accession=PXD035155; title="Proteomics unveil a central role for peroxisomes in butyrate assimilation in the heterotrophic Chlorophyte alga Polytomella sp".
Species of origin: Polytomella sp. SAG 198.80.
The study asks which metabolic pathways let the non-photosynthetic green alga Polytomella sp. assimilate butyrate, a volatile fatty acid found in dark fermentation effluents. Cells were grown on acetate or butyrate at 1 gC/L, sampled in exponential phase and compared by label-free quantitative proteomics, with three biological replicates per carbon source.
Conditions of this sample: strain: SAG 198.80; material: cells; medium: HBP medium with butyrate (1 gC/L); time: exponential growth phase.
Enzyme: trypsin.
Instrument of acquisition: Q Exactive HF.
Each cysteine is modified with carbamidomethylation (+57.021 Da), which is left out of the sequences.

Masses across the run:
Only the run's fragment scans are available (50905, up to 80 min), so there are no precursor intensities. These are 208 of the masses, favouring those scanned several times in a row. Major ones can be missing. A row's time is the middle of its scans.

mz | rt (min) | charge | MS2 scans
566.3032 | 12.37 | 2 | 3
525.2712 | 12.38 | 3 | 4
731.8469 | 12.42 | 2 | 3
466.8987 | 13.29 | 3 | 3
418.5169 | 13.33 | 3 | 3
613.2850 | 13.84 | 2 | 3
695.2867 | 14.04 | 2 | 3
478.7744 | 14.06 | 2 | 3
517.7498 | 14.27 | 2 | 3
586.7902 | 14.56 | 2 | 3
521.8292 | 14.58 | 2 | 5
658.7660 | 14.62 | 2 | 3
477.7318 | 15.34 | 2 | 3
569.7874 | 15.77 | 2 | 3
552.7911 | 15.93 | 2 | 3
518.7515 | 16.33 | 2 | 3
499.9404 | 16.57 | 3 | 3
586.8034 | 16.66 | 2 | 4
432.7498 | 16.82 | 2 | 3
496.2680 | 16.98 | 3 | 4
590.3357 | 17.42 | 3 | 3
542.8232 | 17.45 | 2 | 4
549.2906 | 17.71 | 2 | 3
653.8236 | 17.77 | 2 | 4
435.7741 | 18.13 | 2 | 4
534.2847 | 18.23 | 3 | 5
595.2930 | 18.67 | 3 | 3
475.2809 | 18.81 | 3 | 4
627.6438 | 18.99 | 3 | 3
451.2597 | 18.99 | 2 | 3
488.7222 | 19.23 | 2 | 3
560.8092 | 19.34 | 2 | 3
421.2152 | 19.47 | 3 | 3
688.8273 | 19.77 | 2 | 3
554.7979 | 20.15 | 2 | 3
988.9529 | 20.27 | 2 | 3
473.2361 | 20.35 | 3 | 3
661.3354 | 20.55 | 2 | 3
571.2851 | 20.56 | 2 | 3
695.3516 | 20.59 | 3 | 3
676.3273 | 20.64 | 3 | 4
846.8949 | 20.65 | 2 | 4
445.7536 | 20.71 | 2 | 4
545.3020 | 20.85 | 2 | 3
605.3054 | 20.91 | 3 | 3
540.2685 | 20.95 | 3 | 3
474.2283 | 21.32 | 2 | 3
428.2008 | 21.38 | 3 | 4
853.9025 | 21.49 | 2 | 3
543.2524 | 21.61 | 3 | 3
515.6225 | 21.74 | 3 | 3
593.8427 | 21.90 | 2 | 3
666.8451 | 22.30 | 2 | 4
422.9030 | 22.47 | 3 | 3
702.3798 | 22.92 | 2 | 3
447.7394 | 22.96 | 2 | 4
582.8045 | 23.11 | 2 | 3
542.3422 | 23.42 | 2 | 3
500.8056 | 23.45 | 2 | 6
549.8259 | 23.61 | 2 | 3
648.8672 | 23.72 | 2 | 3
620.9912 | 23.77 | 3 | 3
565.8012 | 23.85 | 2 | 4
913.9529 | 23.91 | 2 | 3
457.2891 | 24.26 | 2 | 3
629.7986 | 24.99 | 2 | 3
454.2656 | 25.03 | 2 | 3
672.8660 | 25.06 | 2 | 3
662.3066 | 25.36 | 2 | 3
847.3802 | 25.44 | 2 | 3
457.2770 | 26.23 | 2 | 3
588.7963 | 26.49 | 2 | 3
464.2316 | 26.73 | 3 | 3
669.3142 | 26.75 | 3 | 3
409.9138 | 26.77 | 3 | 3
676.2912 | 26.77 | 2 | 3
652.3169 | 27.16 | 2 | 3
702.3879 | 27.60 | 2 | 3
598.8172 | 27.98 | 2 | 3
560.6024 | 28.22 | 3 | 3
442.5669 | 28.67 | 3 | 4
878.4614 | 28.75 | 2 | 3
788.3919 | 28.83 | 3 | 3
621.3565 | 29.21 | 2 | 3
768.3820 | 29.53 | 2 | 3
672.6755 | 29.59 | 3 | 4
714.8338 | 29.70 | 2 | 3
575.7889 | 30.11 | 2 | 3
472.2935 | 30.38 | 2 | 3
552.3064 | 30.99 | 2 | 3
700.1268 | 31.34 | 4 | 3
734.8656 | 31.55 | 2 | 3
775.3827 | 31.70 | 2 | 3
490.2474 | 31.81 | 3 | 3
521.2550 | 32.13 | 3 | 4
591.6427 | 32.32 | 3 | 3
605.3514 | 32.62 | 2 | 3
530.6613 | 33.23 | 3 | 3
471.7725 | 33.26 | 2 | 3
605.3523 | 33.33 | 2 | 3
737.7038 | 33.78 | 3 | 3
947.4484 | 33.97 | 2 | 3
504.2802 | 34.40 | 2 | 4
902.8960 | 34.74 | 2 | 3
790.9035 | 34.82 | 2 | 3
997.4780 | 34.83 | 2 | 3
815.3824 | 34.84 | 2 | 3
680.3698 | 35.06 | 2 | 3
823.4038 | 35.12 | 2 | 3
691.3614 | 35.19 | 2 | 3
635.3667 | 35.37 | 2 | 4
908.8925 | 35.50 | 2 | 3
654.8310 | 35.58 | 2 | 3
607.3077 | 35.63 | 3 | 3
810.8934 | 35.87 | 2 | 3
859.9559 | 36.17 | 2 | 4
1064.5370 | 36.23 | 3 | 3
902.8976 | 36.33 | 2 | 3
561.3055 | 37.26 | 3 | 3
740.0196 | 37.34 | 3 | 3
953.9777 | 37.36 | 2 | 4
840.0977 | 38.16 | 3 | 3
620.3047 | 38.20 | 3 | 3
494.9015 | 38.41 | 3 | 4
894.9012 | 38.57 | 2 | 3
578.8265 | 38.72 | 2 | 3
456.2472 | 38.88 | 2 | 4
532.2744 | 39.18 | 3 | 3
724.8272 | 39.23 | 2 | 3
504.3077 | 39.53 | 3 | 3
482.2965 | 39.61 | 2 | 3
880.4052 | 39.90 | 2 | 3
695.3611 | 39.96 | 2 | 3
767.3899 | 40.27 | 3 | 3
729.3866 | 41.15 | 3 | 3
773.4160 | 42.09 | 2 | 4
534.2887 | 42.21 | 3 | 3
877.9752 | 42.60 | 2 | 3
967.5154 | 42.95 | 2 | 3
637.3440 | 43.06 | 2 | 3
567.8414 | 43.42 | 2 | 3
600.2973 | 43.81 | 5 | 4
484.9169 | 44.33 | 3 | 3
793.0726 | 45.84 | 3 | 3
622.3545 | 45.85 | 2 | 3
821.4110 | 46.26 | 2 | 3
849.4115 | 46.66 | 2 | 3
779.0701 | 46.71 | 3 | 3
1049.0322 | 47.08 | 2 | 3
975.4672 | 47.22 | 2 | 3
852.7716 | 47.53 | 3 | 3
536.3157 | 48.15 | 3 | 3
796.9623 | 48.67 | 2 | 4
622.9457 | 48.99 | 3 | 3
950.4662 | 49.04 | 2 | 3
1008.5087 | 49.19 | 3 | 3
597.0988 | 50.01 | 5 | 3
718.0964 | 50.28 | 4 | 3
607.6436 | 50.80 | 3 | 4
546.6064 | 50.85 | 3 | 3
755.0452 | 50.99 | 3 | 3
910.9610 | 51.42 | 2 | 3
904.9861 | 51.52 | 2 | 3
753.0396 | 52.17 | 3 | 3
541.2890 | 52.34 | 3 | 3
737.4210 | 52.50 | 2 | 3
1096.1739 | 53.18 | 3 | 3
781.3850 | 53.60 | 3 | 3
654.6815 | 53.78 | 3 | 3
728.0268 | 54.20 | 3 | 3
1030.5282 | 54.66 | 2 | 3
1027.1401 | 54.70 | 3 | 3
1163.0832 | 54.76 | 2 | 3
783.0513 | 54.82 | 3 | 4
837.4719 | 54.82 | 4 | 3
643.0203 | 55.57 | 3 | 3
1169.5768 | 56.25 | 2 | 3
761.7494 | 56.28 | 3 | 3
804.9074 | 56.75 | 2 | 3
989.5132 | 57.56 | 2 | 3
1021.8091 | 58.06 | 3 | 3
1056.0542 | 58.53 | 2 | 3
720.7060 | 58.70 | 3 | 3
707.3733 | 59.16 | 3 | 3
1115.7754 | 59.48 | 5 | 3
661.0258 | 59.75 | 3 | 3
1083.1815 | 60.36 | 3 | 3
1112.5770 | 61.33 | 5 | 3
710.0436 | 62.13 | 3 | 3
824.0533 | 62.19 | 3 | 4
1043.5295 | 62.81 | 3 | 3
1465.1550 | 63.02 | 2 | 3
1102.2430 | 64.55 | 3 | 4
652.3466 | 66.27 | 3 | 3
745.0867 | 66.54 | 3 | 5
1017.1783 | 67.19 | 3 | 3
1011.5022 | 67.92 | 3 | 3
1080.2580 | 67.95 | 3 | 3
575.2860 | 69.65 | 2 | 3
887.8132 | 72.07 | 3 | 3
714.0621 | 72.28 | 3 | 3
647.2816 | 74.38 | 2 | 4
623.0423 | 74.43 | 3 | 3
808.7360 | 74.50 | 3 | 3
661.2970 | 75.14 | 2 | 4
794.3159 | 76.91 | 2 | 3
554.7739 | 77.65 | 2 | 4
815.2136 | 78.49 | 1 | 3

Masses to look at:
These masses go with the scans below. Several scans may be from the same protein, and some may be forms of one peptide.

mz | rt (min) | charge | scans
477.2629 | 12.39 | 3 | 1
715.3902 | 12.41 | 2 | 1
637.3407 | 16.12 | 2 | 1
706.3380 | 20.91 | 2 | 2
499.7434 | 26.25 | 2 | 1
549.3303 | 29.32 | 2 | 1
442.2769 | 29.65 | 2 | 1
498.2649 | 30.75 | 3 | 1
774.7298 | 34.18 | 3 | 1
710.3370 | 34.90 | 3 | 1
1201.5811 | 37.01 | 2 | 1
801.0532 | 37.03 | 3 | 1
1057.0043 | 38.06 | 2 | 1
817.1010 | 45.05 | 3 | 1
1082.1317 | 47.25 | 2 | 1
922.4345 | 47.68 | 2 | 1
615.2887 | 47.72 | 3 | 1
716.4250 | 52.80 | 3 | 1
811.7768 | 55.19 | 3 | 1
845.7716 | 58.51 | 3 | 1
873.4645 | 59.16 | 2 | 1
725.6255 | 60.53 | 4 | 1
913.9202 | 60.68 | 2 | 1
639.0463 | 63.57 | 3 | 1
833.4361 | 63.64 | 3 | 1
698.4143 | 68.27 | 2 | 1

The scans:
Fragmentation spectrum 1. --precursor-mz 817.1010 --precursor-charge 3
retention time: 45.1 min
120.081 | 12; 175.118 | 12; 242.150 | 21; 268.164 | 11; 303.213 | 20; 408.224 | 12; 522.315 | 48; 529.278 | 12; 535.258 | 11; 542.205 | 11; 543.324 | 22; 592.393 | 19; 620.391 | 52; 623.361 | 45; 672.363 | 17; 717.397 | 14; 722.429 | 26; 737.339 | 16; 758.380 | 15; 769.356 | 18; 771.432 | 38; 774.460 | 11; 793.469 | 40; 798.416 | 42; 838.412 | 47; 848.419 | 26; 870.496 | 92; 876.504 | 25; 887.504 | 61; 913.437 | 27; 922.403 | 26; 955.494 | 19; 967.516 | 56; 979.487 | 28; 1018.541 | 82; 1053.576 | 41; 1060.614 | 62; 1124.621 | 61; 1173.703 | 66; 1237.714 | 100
Leading candidate: GAIIANPNCSTIIALM[+15.9949]AVTPLHR (prob. 0.90)
Protein: aspartate-semialdehyde dehydrogenase (PPAR00522_LOCUS15410, A0A7S0V6D5, Polytomella parva)
Peak labels: 1237.714: y11, 1173.703: y11-64, 1124.621: y10, 522.315: y4, 623.361: y5, 1053.576: y9, 793.469: y7, 722.429: y6, 876.504: y8-64, 242.150: b3, 955.494: y17^2, 175.118: y1

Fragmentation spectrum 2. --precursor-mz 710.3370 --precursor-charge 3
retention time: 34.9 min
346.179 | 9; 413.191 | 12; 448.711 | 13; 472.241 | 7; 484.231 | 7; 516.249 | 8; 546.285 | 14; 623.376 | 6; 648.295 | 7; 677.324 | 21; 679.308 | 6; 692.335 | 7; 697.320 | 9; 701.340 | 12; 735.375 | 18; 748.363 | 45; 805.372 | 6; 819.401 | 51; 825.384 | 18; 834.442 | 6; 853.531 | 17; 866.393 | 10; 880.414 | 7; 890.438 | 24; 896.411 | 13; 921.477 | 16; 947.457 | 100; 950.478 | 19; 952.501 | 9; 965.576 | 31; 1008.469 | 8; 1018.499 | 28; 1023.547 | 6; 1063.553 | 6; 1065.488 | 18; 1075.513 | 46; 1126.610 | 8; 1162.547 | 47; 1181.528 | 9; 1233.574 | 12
Leading candidate: M[+15.9949]VVSTYQAASGAGAAAMEELR (prob. 0.99)
Protein: aspartate-semialdehyde dehydrogenase (PPAR00522_LOCUS15410, A0A7S0V6D5, Polytomella parva)
Peak labels: 947.457: y9, 819.401: y7, 1162.547: y12, 1075.513: y11, 748.363: y6, 1018.499: y10, 890.438: y8, 677.324: y5, 825.384: b7, 546.285: y4, 896.411: b8, 1233.574: y13, 697.320: b6, 346.179: b3, 516.249: b5-18, 679.308: b6-18

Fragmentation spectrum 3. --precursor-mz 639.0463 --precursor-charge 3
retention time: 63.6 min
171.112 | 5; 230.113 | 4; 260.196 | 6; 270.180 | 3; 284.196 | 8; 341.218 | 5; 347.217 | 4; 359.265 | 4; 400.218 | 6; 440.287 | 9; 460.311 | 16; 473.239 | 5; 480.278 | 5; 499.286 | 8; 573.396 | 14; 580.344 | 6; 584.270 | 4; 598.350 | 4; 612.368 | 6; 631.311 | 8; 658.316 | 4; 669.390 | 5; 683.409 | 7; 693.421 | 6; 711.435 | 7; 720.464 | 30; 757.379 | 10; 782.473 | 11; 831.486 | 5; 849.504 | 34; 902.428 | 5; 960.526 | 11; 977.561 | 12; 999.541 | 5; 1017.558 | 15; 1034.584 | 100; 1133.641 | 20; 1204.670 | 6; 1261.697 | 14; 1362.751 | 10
Leading candidate: VAIVGITGAVGQEFLTVLK (prob. 0.99)
Protein: aspartate-semialdehyde dehydrogenase (PPAR00522_LOCUS15410, A0A7S0V6D5, Polytomella parva)
Peak labels: 1034.584: y9, 849.504: y7, 720.464: y6, 1133.641: y10, 460.311: y4, 1017.558: y9-17, 1261.697: y12, 573.396: y5, 977.561: y8, 782.473: b9, 960.526: y8-17, 1362.751: y13, 440.287: b5, 284.196: b3, 711.435: b8, 1204.670: y11, 693.421: b8-18, 260.196: y2, 171.112: b2, 831.486: y7-18, 341.218: internal-AIVG, 480.278: y8-18^2, 359.265: y3, 230.113: internal-TGA, 270.180: internal-IVG

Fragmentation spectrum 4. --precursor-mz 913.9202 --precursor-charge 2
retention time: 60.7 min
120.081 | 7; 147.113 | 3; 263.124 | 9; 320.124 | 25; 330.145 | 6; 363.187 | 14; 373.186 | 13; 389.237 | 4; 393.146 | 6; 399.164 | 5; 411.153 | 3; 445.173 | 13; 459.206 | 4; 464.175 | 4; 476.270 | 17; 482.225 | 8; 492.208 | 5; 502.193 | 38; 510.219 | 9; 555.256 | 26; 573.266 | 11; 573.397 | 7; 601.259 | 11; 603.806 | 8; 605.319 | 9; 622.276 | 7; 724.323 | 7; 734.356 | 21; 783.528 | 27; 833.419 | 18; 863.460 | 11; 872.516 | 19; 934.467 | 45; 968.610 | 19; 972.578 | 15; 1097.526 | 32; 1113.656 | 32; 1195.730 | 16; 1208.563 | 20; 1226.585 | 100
Leading candidate: [-17.0265]-QAFDGVEYTVEELTDK (prob. 0.99)
Protein: aspartate-semialdehyde dehydrogenase (PPAR00522_LOCUS15410, A0A7S0V6D5, Polytomella parva)
Peak labels: 1226.585: y10, 934.467: y8, 502.193: b5, 1097.526: y9, 320.124: internal-FDG, 734.356: y6, 1208.563: y10-18, 833.419: y7, 476.270: y4, 363.187: y3, 445.173: b4, 601.259: b6, 573.266: a6, 605.319: y5, 120.081: Imm-F, 330.145: b3, 459.206: internal-TVEE, 147.113: y1

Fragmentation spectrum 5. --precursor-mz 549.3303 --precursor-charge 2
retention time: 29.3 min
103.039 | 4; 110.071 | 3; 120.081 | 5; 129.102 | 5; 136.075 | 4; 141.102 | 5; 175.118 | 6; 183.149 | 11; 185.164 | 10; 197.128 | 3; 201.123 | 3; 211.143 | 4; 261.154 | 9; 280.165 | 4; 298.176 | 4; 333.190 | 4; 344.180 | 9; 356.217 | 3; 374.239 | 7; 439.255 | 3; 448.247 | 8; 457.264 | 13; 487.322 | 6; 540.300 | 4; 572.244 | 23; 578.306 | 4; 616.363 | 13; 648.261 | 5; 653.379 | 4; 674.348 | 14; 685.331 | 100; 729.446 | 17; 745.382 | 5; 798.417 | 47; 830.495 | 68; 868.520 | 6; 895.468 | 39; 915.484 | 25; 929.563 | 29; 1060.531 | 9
Leading candidate: APVTLELINK (prob. 0.99)
Protein: Peroxisomal biogenesis factor 11 (PPAR00522_LOCUS13020, A0A7S0YFR0, Polytomella parva)
Peak labels: 830.495: y7, 929.563: y8, 729.446: y6, 616.363: y5, 457.264: internal-TLEL, 344.180: internal-TLE, 261.154: y2, 374.239: y3, 487.322: y4, 129.102: y1-18, 141.102: a2, 540.300: internal-PVTLE, 298.176: internal-PVT, 280.165: internal-PVT-18, 356.217: internal-LEL

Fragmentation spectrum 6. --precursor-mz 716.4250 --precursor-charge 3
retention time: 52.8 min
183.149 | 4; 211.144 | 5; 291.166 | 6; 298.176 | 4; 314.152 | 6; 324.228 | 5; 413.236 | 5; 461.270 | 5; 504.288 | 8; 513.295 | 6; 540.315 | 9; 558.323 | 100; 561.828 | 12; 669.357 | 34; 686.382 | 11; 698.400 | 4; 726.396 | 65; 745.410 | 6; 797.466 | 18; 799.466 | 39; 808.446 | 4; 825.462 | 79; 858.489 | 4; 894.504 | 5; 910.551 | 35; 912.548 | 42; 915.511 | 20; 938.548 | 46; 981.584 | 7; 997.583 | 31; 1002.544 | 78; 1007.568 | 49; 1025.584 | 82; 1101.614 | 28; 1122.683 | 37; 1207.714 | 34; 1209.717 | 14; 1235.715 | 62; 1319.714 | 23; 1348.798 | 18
Leading candidate: VMRPLEVISPLLLQPGLSGK (prob. 0.99)
Protein: Peroxisomal biogenesis factor 11 (PPAR00522_LOCUS13020, A0A7S0YFR0, Polytomella parva)
Peak labels: 558.323: y6, 1025.584: b9, 825.462: b7, 726.396: b6, 1235.715: b11, 1007.568: b9-18, 938.548: b8, 912.548: y9, 799.466: y8, 1122.683: y11, 910.551: a8, 1207.714: a11, 669.357: y7-17, 997.583: a9, 797.466: a7, 1348.798: b12, 1209.717: y12, 686.382: y7, 540.315: y6-18, 504.288: b9-18^2, 291.166: y3, 513.295: b9^2, 324.228: internal-PLL, 211.144: internal-PL, 461.270: y5, 413.236: b7^2, 698.400: a6, 298.176: internal-ISP, 183.149: internal-PL-28

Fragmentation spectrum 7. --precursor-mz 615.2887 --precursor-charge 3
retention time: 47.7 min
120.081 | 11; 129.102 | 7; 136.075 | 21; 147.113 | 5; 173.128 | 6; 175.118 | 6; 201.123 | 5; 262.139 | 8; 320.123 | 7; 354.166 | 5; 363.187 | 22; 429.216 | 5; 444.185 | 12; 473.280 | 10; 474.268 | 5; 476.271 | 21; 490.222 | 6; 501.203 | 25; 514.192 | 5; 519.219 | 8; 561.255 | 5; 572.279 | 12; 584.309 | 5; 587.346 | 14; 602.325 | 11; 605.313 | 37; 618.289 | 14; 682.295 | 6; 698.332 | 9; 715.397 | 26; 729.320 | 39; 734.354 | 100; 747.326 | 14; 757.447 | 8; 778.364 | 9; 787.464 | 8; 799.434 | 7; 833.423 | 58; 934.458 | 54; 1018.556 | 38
Compared with scan 4, the neutral mass is about 17.02 Da heavier. The peaks in common include scan 4's y1, y3, y4, y5, y6 and y7. Shifted by that mass: that scan's b5 to 519.219, b6 to 618.289.
Leading candidate: QAFDGVEYTVEELTDK (prob. 0.99)
Protein: aspartate-semialdehyde dehydrogenase (PPAR00522_LOCUS15410, A0A7S0V6D5, Polytomella parva)
Peak labels: 734.354: y6, 833.423: y7, 729.320: b7-18, 605.313: y5, 501.203: b5-18, 363.187: y3, 476.271: y4, 136.075: Imm-Y, 747.326: b7, 618.289: b6, 444.185: b4-18, 120.081: Imm-F, 519.219: b5, 262.139: y2, 129.102: y1-18, 320.123: internal-FDG, 173.128: internal-TV-28, 201.123: internal-TV, 147.113: y1

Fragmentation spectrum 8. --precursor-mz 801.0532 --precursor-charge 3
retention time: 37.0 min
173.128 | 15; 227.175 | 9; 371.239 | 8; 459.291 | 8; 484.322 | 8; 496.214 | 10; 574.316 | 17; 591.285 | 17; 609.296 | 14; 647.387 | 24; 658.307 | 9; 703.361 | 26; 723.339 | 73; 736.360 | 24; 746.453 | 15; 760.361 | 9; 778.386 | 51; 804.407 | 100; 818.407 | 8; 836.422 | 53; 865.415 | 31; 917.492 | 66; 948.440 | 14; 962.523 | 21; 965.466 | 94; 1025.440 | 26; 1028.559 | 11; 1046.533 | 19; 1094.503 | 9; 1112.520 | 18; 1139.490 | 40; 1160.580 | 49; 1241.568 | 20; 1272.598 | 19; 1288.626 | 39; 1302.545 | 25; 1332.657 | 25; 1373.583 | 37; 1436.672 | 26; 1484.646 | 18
Leading candidate: AHAESINLEFENEITEDQALK (prob. 0.99)
Protein: aspartate-semialdehyde dehydrogenase (PPAR00522_LOCUS15410, A0A7S0V6D5, Polytomella parva)
Peak labels: 804.407: y7, 965.466: b9, 723.339: b7, 917.492: y8, 836.422: b8, 1160.580: y10, 703.361: y6, 1436.672: y12, 1241.568: b11, 1046.533: y9, 1272.598: y11-17, 1484.646: b13, 1112.520: b10, 591.285: b6-18, 574.316: y5, 948.440: b9-17, 609.296: b6, 496.214: b5, 459.291: y4, 818.407: b8-18
Probable co-eluting peptide: LLAYNCSPSFNWK [z=2] - 227.175: b2, 778.386: y6, 865.415: y7, 1025.440: y8, 1139.490: y9, 1302.545: y10, 1373.583: y11

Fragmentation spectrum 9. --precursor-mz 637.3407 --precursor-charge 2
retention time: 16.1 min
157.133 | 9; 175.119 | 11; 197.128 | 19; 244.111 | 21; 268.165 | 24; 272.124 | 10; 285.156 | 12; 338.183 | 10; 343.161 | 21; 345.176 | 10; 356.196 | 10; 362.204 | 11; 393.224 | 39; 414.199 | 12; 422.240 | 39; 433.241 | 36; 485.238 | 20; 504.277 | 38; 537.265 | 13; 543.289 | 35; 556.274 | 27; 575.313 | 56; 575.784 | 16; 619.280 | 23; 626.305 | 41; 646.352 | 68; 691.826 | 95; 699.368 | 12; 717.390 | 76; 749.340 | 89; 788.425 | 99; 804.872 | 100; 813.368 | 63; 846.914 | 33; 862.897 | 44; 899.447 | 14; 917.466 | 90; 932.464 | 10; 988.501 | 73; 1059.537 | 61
Leading candidate: LTAAEAAAAAAQSK (prob. 0.99)
Protein: Peroxisomal biogenesis factor 11 (PPAR00522_LOCUS13020, A0A7S0YFR0, Polytomella parva)
Peak labels: 788.425: y9, 917.466: y10, 717.390: y8, 988.501: y11, 646.352: y7, 1059.537: y12, 575.313: y6, 504.277: y5, 433.241: y4, 268.165: b3-18, 343.161: internal-AAEA, 197.128: b2-18, 899.447: y10-18, 699.368: b8, 285.156: internal-AAAA, 362.204: y3, 272.124: internal-AAE, 345.176: y3-17

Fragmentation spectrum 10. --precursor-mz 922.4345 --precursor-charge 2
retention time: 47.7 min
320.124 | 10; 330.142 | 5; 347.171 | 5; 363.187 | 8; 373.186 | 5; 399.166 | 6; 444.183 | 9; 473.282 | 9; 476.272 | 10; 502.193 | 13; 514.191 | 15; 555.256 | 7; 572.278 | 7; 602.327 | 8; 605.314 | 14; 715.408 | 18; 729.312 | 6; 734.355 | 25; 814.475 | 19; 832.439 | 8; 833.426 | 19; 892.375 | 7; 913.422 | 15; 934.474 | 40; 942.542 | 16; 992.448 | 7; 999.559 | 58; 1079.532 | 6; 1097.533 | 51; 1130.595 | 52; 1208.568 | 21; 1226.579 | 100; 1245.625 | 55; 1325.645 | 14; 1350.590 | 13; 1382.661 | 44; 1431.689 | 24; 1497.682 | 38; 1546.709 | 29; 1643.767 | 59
Same neutral mass as scan 7, at another charge and at about the same time. Recurring here: scan 7's y3, y4, y5, y6 and y7.
Leading candidate: QAFDGVEYTVEELTDK (prob. 0.99)
Protein: aspartate-semialdehyde dehydrogenase (PPAR00522_LOCUS15410, A0A7S0V6D5, Polytomella parva)
Peak labels: 1226.579: y10, 1097.533: y9, 1382.661: y12, 934.474: y8, 1497.682: y13, 734.355: y6, 1208.568: y10-18, 833.426: y7, 913.422: precursor-18^2, 1325.645: y11, 605.314: y5, 1350.590: b12-18, 502.193: b5-17, 320.124: internal-FDG, 476.272: y4, 444.183: b4-18, 363.187: y3, 892.375: b8-18, 1079.532: y9-18, 729.312: b7-18, 330.142: b3-17, 347.171: b3
Probable co-eluting peptide: VTPDWDMGQVLEGQLR [z=2] - 473.282: y4, 602.327: y5, 715.408: y6, 814.475: y7, 942.542: y8, 999.559: y9, 1130.595: y10, 1245.625: y11

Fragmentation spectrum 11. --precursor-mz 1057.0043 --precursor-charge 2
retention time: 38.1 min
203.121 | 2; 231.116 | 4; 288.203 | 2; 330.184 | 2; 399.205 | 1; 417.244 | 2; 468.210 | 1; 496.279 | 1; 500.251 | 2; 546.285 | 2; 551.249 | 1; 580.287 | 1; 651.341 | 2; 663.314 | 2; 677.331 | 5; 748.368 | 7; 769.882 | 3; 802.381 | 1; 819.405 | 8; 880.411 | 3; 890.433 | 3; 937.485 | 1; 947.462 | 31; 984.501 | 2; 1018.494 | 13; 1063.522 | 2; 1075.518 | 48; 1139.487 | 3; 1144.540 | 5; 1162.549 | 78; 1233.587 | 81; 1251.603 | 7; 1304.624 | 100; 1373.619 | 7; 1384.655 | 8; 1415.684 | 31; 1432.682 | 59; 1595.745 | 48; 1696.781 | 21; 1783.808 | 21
Against scan 2, this peptide measures about 16.00 Da lighter. Recurring here: scan 2's y6, y7, y8, y9, y10, y11, y12 and y13. Shifted by that mass: that scan's b3 to 330.184, b8 to 880.411.
Leading candidate: MVVSTYQAASGAGAAAMEELR (prob. 0.99)
Protein: aspartate-semialdehyde dehydrogenase (PPAR00522_LOCUS15410, A0A7S0V6D5, Polytomella parva)
Peak labels: 1304.624: y14, 1233.587: y13, 1162.549: y12, 1432.682: y15, 1075.518: y11, 1595.745: y16, 947.462: y9, 1783.808: y18, 1696.781: b18, 1018.494: y10, 819.405: y7, 748.368: y6, 677.331: y5, 1144.540: y12-18, 231.116: b2, 890.433: y8, 880.411: b8, 203.121: a2, 288.203: y2, 330.184: b3, 417.244: y3, 546.285: y4, 500.251: b5-18, 663.314: b6-18, 399.205: b4-18, 802.381: y7-17

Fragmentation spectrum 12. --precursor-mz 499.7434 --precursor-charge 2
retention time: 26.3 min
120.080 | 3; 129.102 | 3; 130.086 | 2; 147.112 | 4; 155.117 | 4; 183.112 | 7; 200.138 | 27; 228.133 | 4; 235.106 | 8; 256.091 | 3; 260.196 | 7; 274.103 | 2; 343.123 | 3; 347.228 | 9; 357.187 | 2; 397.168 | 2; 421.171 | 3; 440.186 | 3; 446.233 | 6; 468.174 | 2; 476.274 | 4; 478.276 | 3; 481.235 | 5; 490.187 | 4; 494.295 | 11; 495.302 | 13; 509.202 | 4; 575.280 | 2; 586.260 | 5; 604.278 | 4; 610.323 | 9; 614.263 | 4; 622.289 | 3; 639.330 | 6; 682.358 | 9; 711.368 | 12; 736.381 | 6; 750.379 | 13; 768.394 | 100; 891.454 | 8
Leading candidate: DFPYSEIK (prob. 0.90)
Protein: aspartate-semialdehyde dehydrogenase (PPAR00522_LOCUS15410, A0A7S0V6D5, Polytomella parva)
Peak labels: 235.106: a2, 260.196: y2, 736.381: y6, 639.330: y5, 476.274: y4, 147.112: y1, 120.080: Imm-F, 129.102: y1-18, 130.086: y1-17

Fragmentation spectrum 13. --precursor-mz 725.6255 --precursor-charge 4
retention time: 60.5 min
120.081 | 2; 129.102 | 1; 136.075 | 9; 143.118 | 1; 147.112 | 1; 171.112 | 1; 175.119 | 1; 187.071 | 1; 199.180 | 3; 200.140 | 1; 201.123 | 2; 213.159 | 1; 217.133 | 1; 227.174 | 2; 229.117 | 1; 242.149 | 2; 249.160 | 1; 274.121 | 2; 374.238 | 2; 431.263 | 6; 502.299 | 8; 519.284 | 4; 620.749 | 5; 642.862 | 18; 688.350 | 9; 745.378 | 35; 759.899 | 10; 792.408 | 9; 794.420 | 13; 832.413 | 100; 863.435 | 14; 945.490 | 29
Leading candidate: ADSKDKLTALIQYACLYISGGEAGNIK (prob. 0.90)
Protein: Peroxisomal biogenesis factor 11 (PPAR00522_LOCUS13020, A0A7S0YFR0, Polytomella parva)
Peak labels: 832.413: y9, 745.378: y8, 945.490: y10, 642.862: b12^2, 759.899: b14^2, 688.350: y7, 136.075: Imm-Y, 502.299: y5, 431.263: y4, 199.180: internal-LI-28, 242.149: internal-IQ, 374.238: y3, 227.174: internal-LI, 201.123: internal-IS, 274.121: internal-CL, 187.071: b2, 129.102: y1-18, 147.112: y1

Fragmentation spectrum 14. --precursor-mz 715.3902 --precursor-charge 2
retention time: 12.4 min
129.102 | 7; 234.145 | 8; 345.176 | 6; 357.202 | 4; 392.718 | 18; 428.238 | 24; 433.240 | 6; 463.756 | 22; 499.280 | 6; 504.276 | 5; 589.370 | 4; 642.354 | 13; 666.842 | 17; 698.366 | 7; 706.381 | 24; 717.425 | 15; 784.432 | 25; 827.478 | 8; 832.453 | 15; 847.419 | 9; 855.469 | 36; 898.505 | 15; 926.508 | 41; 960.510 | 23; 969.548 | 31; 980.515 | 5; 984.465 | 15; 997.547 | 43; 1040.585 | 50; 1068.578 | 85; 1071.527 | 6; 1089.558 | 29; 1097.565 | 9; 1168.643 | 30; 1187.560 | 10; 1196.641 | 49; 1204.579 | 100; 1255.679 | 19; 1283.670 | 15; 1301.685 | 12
Relative to scan 9, this peptide measures about 156.10 Da heavier. Recurring here: scan 9's y4 and y5. Moved by the same mass: that scan's b8 to 855.469 (b9 here).
Leading candidate: RLTAAEAAAAAAQSK (prob. 0.99)
Protein: Peroxisomal biogenesis factor 11 (PPAR00522_LOCUS13020, A0A7S0YFR0, Polytomella parva)
Peak labels: 1068.578: b12, 1040.585: a12, 1196.641: b13, 997.547: b11, 926.508: b10, 855.469: b9, 969.548: a11, 1168.643: a13, 784.432: b8, 706.381: precursor-18^2, 428.238: b9^2, 463.756: b10^2, 1255.679: a14, 392.718: b8^2, 898.505: a10, 1283.670: b14, 642.354: b6, 827.478: a9, 234.145: y2, 129.102: y1-18, 499.280: b11^2, 345.176: y3-17, 433.240: y4, 504.276: y5, 980.515: b11-17, 357.202: b7^2

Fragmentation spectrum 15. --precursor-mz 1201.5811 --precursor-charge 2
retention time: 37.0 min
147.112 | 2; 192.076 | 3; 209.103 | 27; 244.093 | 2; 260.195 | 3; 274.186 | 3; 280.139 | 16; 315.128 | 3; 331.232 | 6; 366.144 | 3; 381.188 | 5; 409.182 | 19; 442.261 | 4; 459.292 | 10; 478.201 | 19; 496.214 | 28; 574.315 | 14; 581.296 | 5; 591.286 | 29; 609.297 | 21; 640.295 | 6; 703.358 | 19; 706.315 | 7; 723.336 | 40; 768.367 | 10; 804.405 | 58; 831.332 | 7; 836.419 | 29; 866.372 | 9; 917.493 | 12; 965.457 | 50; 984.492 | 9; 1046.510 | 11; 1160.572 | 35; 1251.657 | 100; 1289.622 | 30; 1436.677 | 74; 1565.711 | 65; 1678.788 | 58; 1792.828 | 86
Leading candidate: AHAESINLEFENEITEDQALK via the M+1 peak (prob. 0.99)
Protein: aspartate-semialdehyde dehydrogenase (PPAR00522_LOCUS15410, A0A7S0V6D5, Polytomella parva)
Peak labels: 1792.828: y15, 1436.677: y12, 1565.711: y13, 804.405: y7, 1678.788: y14, 965.457: b9, 723.336: b7, 1160.572: y10, 1289.622: y11, 591.286: b6-18, 836.419: b8, 496.214: b5, 209.103: b2, 609.297: b6, 409.182: b4, 478.201: b5-18, 703.358: y6, 280.139: b3, 574.315: y5, 917.493: y8, 459.292: y4, 706.315: b7-17, 331.232: y3, 381.188: a4, 442.261: y4-17, 260.195: y2, 315.128: internal-DQA, 147.112: y1, 244.093: internal-EN

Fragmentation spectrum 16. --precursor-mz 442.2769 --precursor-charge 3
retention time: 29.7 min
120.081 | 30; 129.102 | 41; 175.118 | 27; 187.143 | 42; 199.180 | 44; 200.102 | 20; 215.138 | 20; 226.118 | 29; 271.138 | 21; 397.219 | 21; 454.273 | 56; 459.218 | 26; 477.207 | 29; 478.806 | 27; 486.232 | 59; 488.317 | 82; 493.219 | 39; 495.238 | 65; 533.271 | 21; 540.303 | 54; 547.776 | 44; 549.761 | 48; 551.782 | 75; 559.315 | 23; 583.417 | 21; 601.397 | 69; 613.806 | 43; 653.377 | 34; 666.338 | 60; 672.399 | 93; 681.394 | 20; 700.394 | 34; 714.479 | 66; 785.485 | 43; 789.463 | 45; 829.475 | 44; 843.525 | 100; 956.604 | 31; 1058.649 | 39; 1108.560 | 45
Relative to scan 5, this peptide measures about 227.16 Da heavier. Shifted by that mass: scan 5's y2 to 488.317 (y4 here), y3 to 601.397 (y5 here), y4 to 714.479 (y6 here), y5 to 843.525 (y7 here), y6 to 956.604 (y8 here).
Leading candidate: APVTLELINKVK (prob. 0.90)
Protein: Peroxisomal biogenesis factor 11 (PPAR00522_LOCUS13020, A0A7S0YFR0, Polytomella parva)
Peak labels: 843.525: y7, 488.317: y4, 601.397: y5, 714.479: y6, 129.102: y1-18, 653.377: internal-PVTLEL, 956.604: y8, 478.806: y8^2

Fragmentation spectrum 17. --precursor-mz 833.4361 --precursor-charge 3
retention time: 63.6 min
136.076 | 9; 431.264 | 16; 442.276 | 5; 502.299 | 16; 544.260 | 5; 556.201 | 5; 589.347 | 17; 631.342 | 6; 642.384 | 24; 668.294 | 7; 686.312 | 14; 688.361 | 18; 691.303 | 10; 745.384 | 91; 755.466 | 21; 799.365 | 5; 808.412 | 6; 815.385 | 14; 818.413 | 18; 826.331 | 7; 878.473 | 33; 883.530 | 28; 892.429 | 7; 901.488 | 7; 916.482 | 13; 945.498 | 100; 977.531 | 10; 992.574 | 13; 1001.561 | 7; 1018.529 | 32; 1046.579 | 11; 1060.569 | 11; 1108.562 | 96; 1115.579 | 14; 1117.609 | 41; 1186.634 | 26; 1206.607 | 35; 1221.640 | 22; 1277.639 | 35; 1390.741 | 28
Against scan 13, the neutral mass is about 401.19 Da lighter. Recurring here: that scan's y4, y5, y7, y8 and y10.
Leading candidate: DKLTALIQYACLYISGGEAGNIK (prob. 0.99)
Protein: Peroxisomal biogenesis factor 11 (PPAR00522_LOCUS13020, A0A7S0YFR0, Polytomella parva)
Peak labels: 945.498: y10, 1108.562: y11, 745.384: y8, 1117.609: b10, 1277.639: b11, 883.530: b8, 1390.741: b12, 642.384: b6, 1221.640: y12, 755.466: b7, 688.361: y7, 431.264: y4, 502.299: y5, 815.385: y9-17, 1046.579: b9, 136.076: Imm-Y, 631.342: y6

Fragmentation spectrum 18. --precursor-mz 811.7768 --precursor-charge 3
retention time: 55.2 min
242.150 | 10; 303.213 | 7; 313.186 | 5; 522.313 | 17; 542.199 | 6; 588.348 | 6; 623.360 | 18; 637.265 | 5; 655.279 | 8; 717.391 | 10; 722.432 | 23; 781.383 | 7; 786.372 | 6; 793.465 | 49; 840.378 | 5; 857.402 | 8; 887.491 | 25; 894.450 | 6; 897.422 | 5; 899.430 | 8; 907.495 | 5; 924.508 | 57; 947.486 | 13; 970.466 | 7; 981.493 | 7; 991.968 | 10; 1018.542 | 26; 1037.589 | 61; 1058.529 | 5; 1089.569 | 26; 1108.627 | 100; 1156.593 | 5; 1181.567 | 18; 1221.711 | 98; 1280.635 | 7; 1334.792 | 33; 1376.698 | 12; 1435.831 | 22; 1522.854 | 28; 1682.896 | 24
Relative to scan 1, the neutral mass is about 15.97 Da lighter. The peaks in common include that scan's b3, y4, y5, y6 and y7. Shifted by that mass: scan 1's y9 to 1037.589, y10 to 1108.627.
Leading candidate: GAIIANPNCSTIIALMAVTPLHR (prob. 0.99)
Protein: aspartate-semialdehyde dehydrogenase (PPAR00522_LOCUS15410, A0A7S0V6D5, Polytomella parva)
Peak labels: 1108.627: y10, 1221.711: y11, 1037.589: y9, 924.508: y8, 793.465: y7, 1334.792: y12, 1682.896: y15, 722.432: y6, 1435.831: y13, 623.360: y5, 522.313: y4, 242.150: b3

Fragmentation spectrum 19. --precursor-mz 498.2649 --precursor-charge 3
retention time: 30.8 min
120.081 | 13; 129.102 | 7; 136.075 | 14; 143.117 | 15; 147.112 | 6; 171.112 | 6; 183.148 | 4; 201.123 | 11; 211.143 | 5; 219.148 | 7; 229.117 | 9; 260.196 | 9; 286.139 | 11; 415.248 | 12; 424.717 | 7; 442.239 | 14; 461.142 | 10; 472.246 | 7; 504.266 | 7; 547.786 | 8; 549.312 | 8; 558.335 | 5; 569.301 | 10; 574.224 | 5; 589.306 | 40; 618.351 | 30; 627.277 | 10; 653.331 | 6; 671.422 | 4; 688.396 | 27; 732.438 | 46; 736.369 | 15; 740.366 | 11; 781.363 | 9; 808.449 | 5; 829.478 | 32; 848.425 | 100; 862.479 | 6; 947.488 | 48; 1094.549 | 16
Leading candidate: GLDLFVCGDQIKK (prob. 0.98)
Protein: aspartate-semialdehyde dehydrogenase (PPAR00522_LOCUS15410, A0A7S0V6D5, Polytomella parva)
Peak labels: 848.425: y7, 947.488: y8, 688.396: y6, 143.117: a2, 120.081: Imm-F, 286.139: b3, 201.123: internal-LD-28, 461.142: internal-CGDQ, 229.117: internal-LD, 547.786: y9^2, 424.717: y7^2, 129.102: y1-18, 147.112: y1, 171.112: b2, 653.331: y11-17^2

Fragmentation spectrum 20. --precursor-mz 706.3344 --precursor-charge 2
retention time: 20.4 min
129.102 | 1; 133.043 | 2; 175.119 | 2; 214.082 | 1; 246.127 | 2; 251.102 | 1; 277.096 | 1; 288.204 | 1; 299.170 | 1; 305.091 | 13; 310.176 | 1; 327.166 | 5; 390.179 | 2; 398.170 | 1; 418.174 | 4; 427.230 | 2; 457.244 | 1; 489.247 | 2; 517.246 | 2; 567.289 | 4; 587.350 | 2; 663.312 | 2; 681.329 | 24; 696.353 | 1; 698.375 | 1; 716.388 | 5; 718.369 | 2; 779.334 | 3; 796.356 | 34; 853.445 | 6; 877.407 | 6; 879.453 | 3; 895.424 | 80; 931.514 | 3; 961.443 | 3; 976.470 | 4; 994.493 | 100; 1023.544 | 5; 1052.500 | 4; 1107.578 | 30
Leading candidate: SGCIVVDNSSAFR (prob. 0.99)
Protein: aspartate-semialdehyde dehydrogenase (PPAR00522_LOCUS15410, A0A7S0V6D5, Polytomella parva)
Peak labels: 994.493: y9, 895.424: y8, 796.356: y7, 1107.578: y10, 681.329: y6, 305.091: b3, 877.407: y8-18, 418.174: b4, 567.289: y5, 779.334: y7-17, 133.043: Imm-C(cam), 517.246: b5, 175.119: y1, 390.179: a4, 489.247: a5, 277.096: a3

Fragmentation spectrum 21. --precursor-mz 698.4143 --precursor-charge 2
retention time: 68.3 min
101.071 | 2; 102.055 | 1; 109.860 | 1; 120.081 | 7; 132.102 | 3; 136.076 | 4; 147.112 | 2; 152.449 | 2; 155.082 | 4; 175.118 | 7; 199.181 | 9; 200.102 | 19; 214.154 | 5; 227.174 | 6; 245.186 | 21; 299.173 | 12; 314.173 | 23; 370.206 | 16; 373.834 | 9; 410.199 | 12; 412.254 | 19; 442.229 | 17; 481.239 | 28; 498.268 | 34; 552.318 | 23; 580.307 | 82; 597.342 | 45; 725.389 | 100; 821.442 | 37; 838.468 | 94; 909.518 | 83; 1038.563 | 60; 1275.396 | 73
Leading candidate: GAALNAVQIAELLL (prob. 0.99)
Protein: aspartate-semialdehyde dehydrogenase (PPAR00522_LOCUS15410, A0A7S0V6D5, Polytomella parva)
Peak labels: 725.389: b8, 838.468: b9, 909.518: b10, 580.307: b7-17, 1038.563: b11, 597.342: b7, 821.442: b9-17, 498.268: b6, 481.239: b6-17, 314.173: internal-IAE, 245.186: y2, 200.102: b3, 412.254: internal-AVQI, 442.229: internal-QIAE, 370.206: internal-AALN, 299.173: internal-ALN, 410.199: b5-17, 227.174: y2-18, 132.102: y1, 101.071: a2, 102.055: Imm-E

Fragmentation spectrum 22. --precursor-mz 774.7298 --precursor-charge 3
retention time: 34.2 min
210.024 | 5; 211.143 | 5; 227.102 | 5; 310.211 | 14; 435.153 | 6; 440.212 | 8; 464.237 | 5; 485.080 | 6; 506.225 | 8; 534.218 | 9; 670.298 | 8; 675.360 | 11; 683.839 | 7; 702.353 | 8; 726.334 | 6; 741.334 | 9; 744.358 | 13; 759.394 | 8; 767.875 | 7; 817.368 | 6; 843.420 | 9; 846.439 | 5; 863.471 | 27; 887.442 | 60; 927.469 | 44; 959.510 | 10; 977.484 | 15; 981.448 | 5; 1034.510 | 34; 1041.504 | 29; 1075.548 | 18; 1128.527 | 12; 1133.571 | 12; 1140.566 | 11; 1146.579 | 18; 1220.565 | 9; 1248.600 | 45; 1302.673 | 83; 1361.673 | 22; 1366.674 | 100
Leading candidate: M[+15.9949]TEGVPLVIPEVNPQAM[+15.9949]SHIK (prob. 0.90)
Protein: aspartate-semialdehyde dehydrogenase (PPAR00522_LOCUS15410, A0A7S0V6D5, Polytomella parva)
Peak labels: 1366.674: y12, 1302.673: y12-64, 927.469: y8, 1041.504: y9, 863.471: y8-64, 310.211: internal-VPL, 744.358: b7, 1140.566: y10, 843.420: b8, 534.218: b5, 506.225: a5, 702.353: y6, 440.212: internal-PEVN, 683.839: y12^2, 726.334: b7-18, 435.153: b4, 846.439: y15^2, 464.237: y8^2

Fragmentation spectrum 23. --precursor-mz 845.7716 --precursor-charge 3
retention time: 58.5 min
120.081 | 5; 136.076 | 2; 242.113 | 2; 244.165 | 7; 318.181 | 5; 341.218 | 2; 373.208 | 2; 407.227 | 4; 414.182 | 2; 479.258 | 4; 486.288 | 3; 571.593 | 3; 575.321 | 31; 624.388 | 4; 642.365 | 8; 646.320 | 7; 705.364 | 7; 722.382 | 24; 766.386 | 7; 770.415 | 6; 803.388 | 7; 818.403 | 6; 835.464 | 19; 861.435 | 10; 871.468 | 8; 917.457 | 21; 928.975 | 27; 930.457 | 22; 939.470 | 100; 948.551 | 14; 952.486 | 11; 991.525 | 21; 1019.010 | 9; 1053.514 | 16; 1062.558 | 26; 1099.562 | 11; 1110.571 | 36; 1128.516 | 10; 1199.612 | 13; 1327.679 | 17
Leading candidate: TTGLLGVTASVM[+15.9949]NCYLLFPAYPK via the M+3 peak (prob. 0.85)
Protein: Peroxisomal biogenesis factor 11 (PPAR00522_LOCUS13020, A0A7S0YFR0, Polytomella parva)
Peak labels: 575.321: y5, 722.382: y6, 835.464: y7, 948.551: y8, 244.165: y2, 705.364: y6-17, 120.081: Imm-F, 407.227: y3, 486.288: b5, 136.076: Imm-Y, 341.218: internal-GLLG, 373.208: b4, 242.113: b3-18

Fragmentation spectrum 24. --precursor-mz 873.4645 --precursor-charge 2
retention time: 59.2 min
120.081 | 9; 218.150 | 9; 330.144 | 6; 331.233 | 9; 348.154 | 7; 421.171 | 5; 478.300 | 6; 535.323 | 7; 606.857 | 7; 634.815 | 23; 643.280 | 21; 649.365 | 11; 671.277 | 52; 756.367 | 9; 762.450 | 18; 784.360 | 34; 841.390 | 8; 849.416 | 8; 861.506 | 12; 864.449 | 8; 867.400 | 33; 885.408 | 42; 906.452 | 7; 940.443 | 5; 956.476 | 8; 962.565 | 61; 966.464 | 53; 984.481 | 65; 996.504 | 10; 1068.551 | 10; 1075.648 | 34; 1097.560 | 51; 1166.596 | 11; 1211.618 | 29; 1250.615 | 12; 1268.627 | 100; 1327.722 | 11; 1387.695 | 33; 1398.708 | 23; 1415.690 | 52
Leading candidate: [+42.0106]-ASFADHLTVLNGFLAK (prob. 0.99)
Protein: Peroxisomal biogenesis factor 11 (PPAR00522_LOCUS13020, A0A7S0YFR0, Polytomella parva)
Peak labels: 1268.627: b12, 984.481: b9, 962.565: y9, 966.464: b9-18, 671.277: b6, 1415.690: b13, 1097.560: b10, 885.408: b8, 1075.648: y10, 784.360: b7, 1387.695: a13, 867.400: b8-18, 634.815: b12^2, 643.280: a6, 762.450: y7, 1250.615: b12-18, 1327.722: y12, 649.365: y6, 331.233: y3, 218.150: y2, 120.081: Imm-F, 756.367: a7, 956.476: a9, 864.449: precursor-18^2, 535.323: y5, 606.857: y11^2, 348.154: b3, 330.144: b3-18, 478.300: y4, 421.171: internal-SFAD

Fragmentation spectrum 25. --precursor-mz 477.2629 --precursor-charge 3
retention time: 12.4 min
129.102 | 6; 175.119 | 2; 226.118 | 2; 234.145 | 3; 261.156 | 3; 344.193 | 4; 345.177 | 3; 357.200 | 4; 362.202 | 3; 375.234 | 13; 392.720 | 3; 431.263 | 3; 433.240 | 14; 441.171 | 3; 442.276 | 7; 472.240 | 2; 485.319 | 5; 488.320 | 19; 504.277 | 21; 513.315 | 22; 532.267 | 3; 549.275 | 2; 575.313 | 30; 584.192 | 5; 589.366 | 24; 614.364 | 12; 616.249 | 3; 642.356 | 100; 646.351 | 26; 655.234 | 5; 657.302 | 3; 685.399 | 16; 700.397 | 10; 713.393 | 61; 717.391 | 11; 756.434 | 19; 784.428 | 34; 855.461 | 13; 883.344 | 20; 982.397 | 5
Same neutral mass as scan 14, in a different charge state and at about the same time. Shared peaks include that scan's b6, b7^2, b8, b8^2, b9, y2, y4 and y5.
Leading candidate: RLTAAEAAAAAAQSK (prob. 0.99)
Protein: Peroxisomal biogenesis factor 11 (PPAR00522_LOCUS13020, A0A7S0YFR0, Polytomella parva)
Peak labels: 642.356: b6, 713.393: b7, 784.428: b8, 575.313: y6, 646.351: y7, 513.315: b5, 504.277: y5, 756.434: a8, 685.399: a7, 433.240: y4, 855.461: b9, 614.364: a6, 717.391: y8, 442.276: b4, 129.102: y1-18, 485.319: a5, 357.200: b7^2, 344.193: y3-18, 234.145: y2, 345.177: y3-17, 392.720: b8^2, 362.202: y3

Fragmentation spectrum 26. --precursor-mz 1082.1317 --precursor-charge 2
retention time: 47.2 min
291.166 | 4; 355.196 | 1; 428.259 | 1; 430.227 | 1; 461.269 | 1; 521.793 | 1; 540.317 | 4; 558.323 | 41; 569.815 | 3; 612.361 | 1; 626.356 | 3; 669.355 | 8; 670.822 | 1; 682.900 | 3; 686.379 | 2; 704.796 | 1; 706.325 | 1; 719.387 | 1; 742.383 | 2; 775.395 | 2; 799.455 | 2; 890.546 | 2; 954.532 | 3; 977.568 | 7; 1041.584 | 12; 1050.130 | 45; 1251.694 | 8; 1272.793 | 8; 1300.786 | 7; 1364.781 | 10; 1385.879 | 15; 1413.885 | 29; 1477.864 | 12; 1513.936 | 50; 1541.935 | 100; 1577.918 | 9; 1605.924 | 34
Relative to scan 6, the neutral mass is about 16.00 Da heavier. Recurring here: scan 6's y3, y5, y6, y7 and y8. Shifted by that mass: scan 6's b6 to 742.383, b8 to 954.532, b9 to 1041.584, b11 to 1251.694, b12 to 1364.781.
Leading candidate: VM[+15.9949]RPLEVISPLLLQPGLSGK (prob. 0.99)
Protein: Peroxisomal biogenesis factor 11 (PPAR00522_LOCUS13020, A0A7S0YFR0, Polytomella parva)
Peak labels: 1541.935: b14-64, 1050.130: precursor-64^2, 558.323: y6, 1605.924: b14, 1041.584: b9, 1477.864: b13, 1364.781: b12, 669.355: y7-17, 1251.694: b11, 1300.786: b12-64, 977.568: b9-64, 540.317: y6-18, 291.166: y3, 569.815: b10^2, 626.356: b11^2, 682.900: b12^2, 954.532: b8, 742.383: b6, 686.379: y7, 799.455: y8, 461.269: y5, 355.196: internal-PGLS

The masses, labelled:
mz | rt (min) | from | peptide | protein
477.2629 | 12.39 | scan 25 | RLTAAEAAAAAAQSK | Peroxisomal biogenesis factor 11 (A0A7S0YFR0)
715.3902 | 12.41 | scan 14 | RLTAAEAAAAAAQSK | Peroxisomal biogenesis factor 11 (A0A7S0YFR0)
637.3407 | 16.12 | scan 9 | LTAAEAAAAAAQSK | Peroxisomal biogenesis factor 11 (A0A7S0YFR0)
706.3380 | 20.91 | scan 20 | SGCIVVDNSSAFR | aspartate-semialdehyde dehydrogenase (A0A7S0V6D5)
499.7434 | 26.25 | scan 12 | DFPYSEIK | aspartate-semialdehyde dehydrogenase (A0A7S0V6D5)
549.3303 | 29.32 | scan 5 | APVTLELINK | Peroxisomal biogenesis factor 11 (A0A7S0YFR0)
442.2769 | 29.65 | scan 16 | APVTLELINKVK | Peroxisomal biogenesis factor 11 (A0A7S0YFR0)
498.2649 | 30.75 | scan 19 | GLDLFVCGDQIKK | aspartate-semialdehyde dehydrogenase (A0A7S0V6D5)
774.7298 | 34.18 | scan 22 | M[+15.9949]TEGVPLVIPEVNPQAM[+15.9949]SHIK | aspartate-semialdehyde dehydrogenase (A0A7S0V6D5)
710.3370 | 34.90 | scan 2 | M[+15.9949]VVSTYQAASGAGAAAMEELR | aspartate-semialdehyde dehydrogenase (A0A7S0V6D5)
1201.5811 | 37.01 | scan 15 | AHAESINLEFENEITEDQALK via the M+1 peak | aspartate-semialdehyde dehydrogenase (A0A7S0V6D5)
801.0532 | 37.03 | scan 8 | AHAESINLEFENEITEDQALK | aspartate-semialdehyde dehydrogenase (A0A7S0V6D5)
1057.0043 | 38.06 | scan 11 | MVVSTYQAASGAGAAAMEELR | aspartate-semialdehyde dehydrogenase (A0A7S0V6D5)
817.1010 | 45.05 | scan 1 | GAIIANPNCSTIIALM[+15.9949]AVTPLHR | aspartate-semialdehyde dehydrogenase (A0A7S0V6D5)
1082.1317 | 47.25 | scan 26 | VM[+15.9949]RPLEVISPLLLQPGLSGK | Peroxisomal biogenesis factor 11 (A0A7S0YFR0)
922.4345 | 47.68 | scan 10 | QAFDGVEYTVEELTDK | aspartate-semialdehyde dehydrogenase (A0A7S0V6D5)
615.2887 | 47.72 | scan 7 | QAFDGVEYTVEELTDK | aspartate-semialdehyde dehydrogenase (A0A7S0V6D5)
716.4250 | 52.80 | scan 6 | VMRPLEVISPLLLQPGLSGK | Peroxisomal biogenesis factor 11 (A0A7S0YFR0)
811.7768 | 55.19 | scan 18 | GAIIANPNCSTIIALMAVTPLHR | aspartate-semialdehyde dehydrogenase (A0A7S0V6D5)
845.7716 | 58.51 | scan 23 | TTGLLGVTASVM[+15.9949]NCYLLFPAYPK via the M+3 peak | Peroxisomal biogenesis factor 11 (A0A7S0YFR0)
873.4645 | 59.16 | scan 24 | [+42.0106]-ASFADHLTVLNGFLAK | Peroxisomal biogenesis factor 11 (A0A7S0YFR0)
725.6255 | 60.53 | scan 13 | ADSKDKLTALIQYACLYISGGEAGNIK | Peroxisomal biogenesis factor 11 (A0A7S0YFR0)
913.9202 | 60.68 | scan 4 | [-17.0265]-QAFDGVEYTVEELTDK | aspartate-semialdehyde dehydrogenase (A0A7S0V6D5)
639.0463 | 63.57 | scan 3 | VAIVGITGAVGQEFLTVLK | aspartate-semialdehyde dehydrogenase (A0A7S0V6D5)
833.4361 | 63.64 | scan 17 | DKLTALIQYACLYISGGEAGNIK | Peroxisomal biogenesis factor 11 (A0A7S0YFR0)
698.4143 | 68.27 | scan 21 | GAALNAVQIAELLL | aspartate-semialdehyde dehydrogenase (A0A7S0V6D5)

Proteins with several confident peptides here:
- Scans 1, 2, 3, 4, 7, 8, 10, 11, 12, 15, 18, 19, 20, 21 and 22: 10 peptides of aspartate-semialdehyde dehydrogenase (PPAR00522_LOCUS15410, A0A7S0V6D5, Polytomella parva). These scans cover residues 35-53, 56-63, 75-90, 117-150, 156-178, 185-205, 277-297 and 344-370 of its 370 residues.
- Scans 5, 6, 9, 13, 14, 16, 17, 23, 24, 25 and 26: 9 peptides of Peroxisomal biogenesis factor 11 (PPAR00522_LOCUS13020, A0A7S0YFR0, Polytomella parva). These scans cover residues 2-44, 59-90, 172-186 and 217-239 of its 243 residues.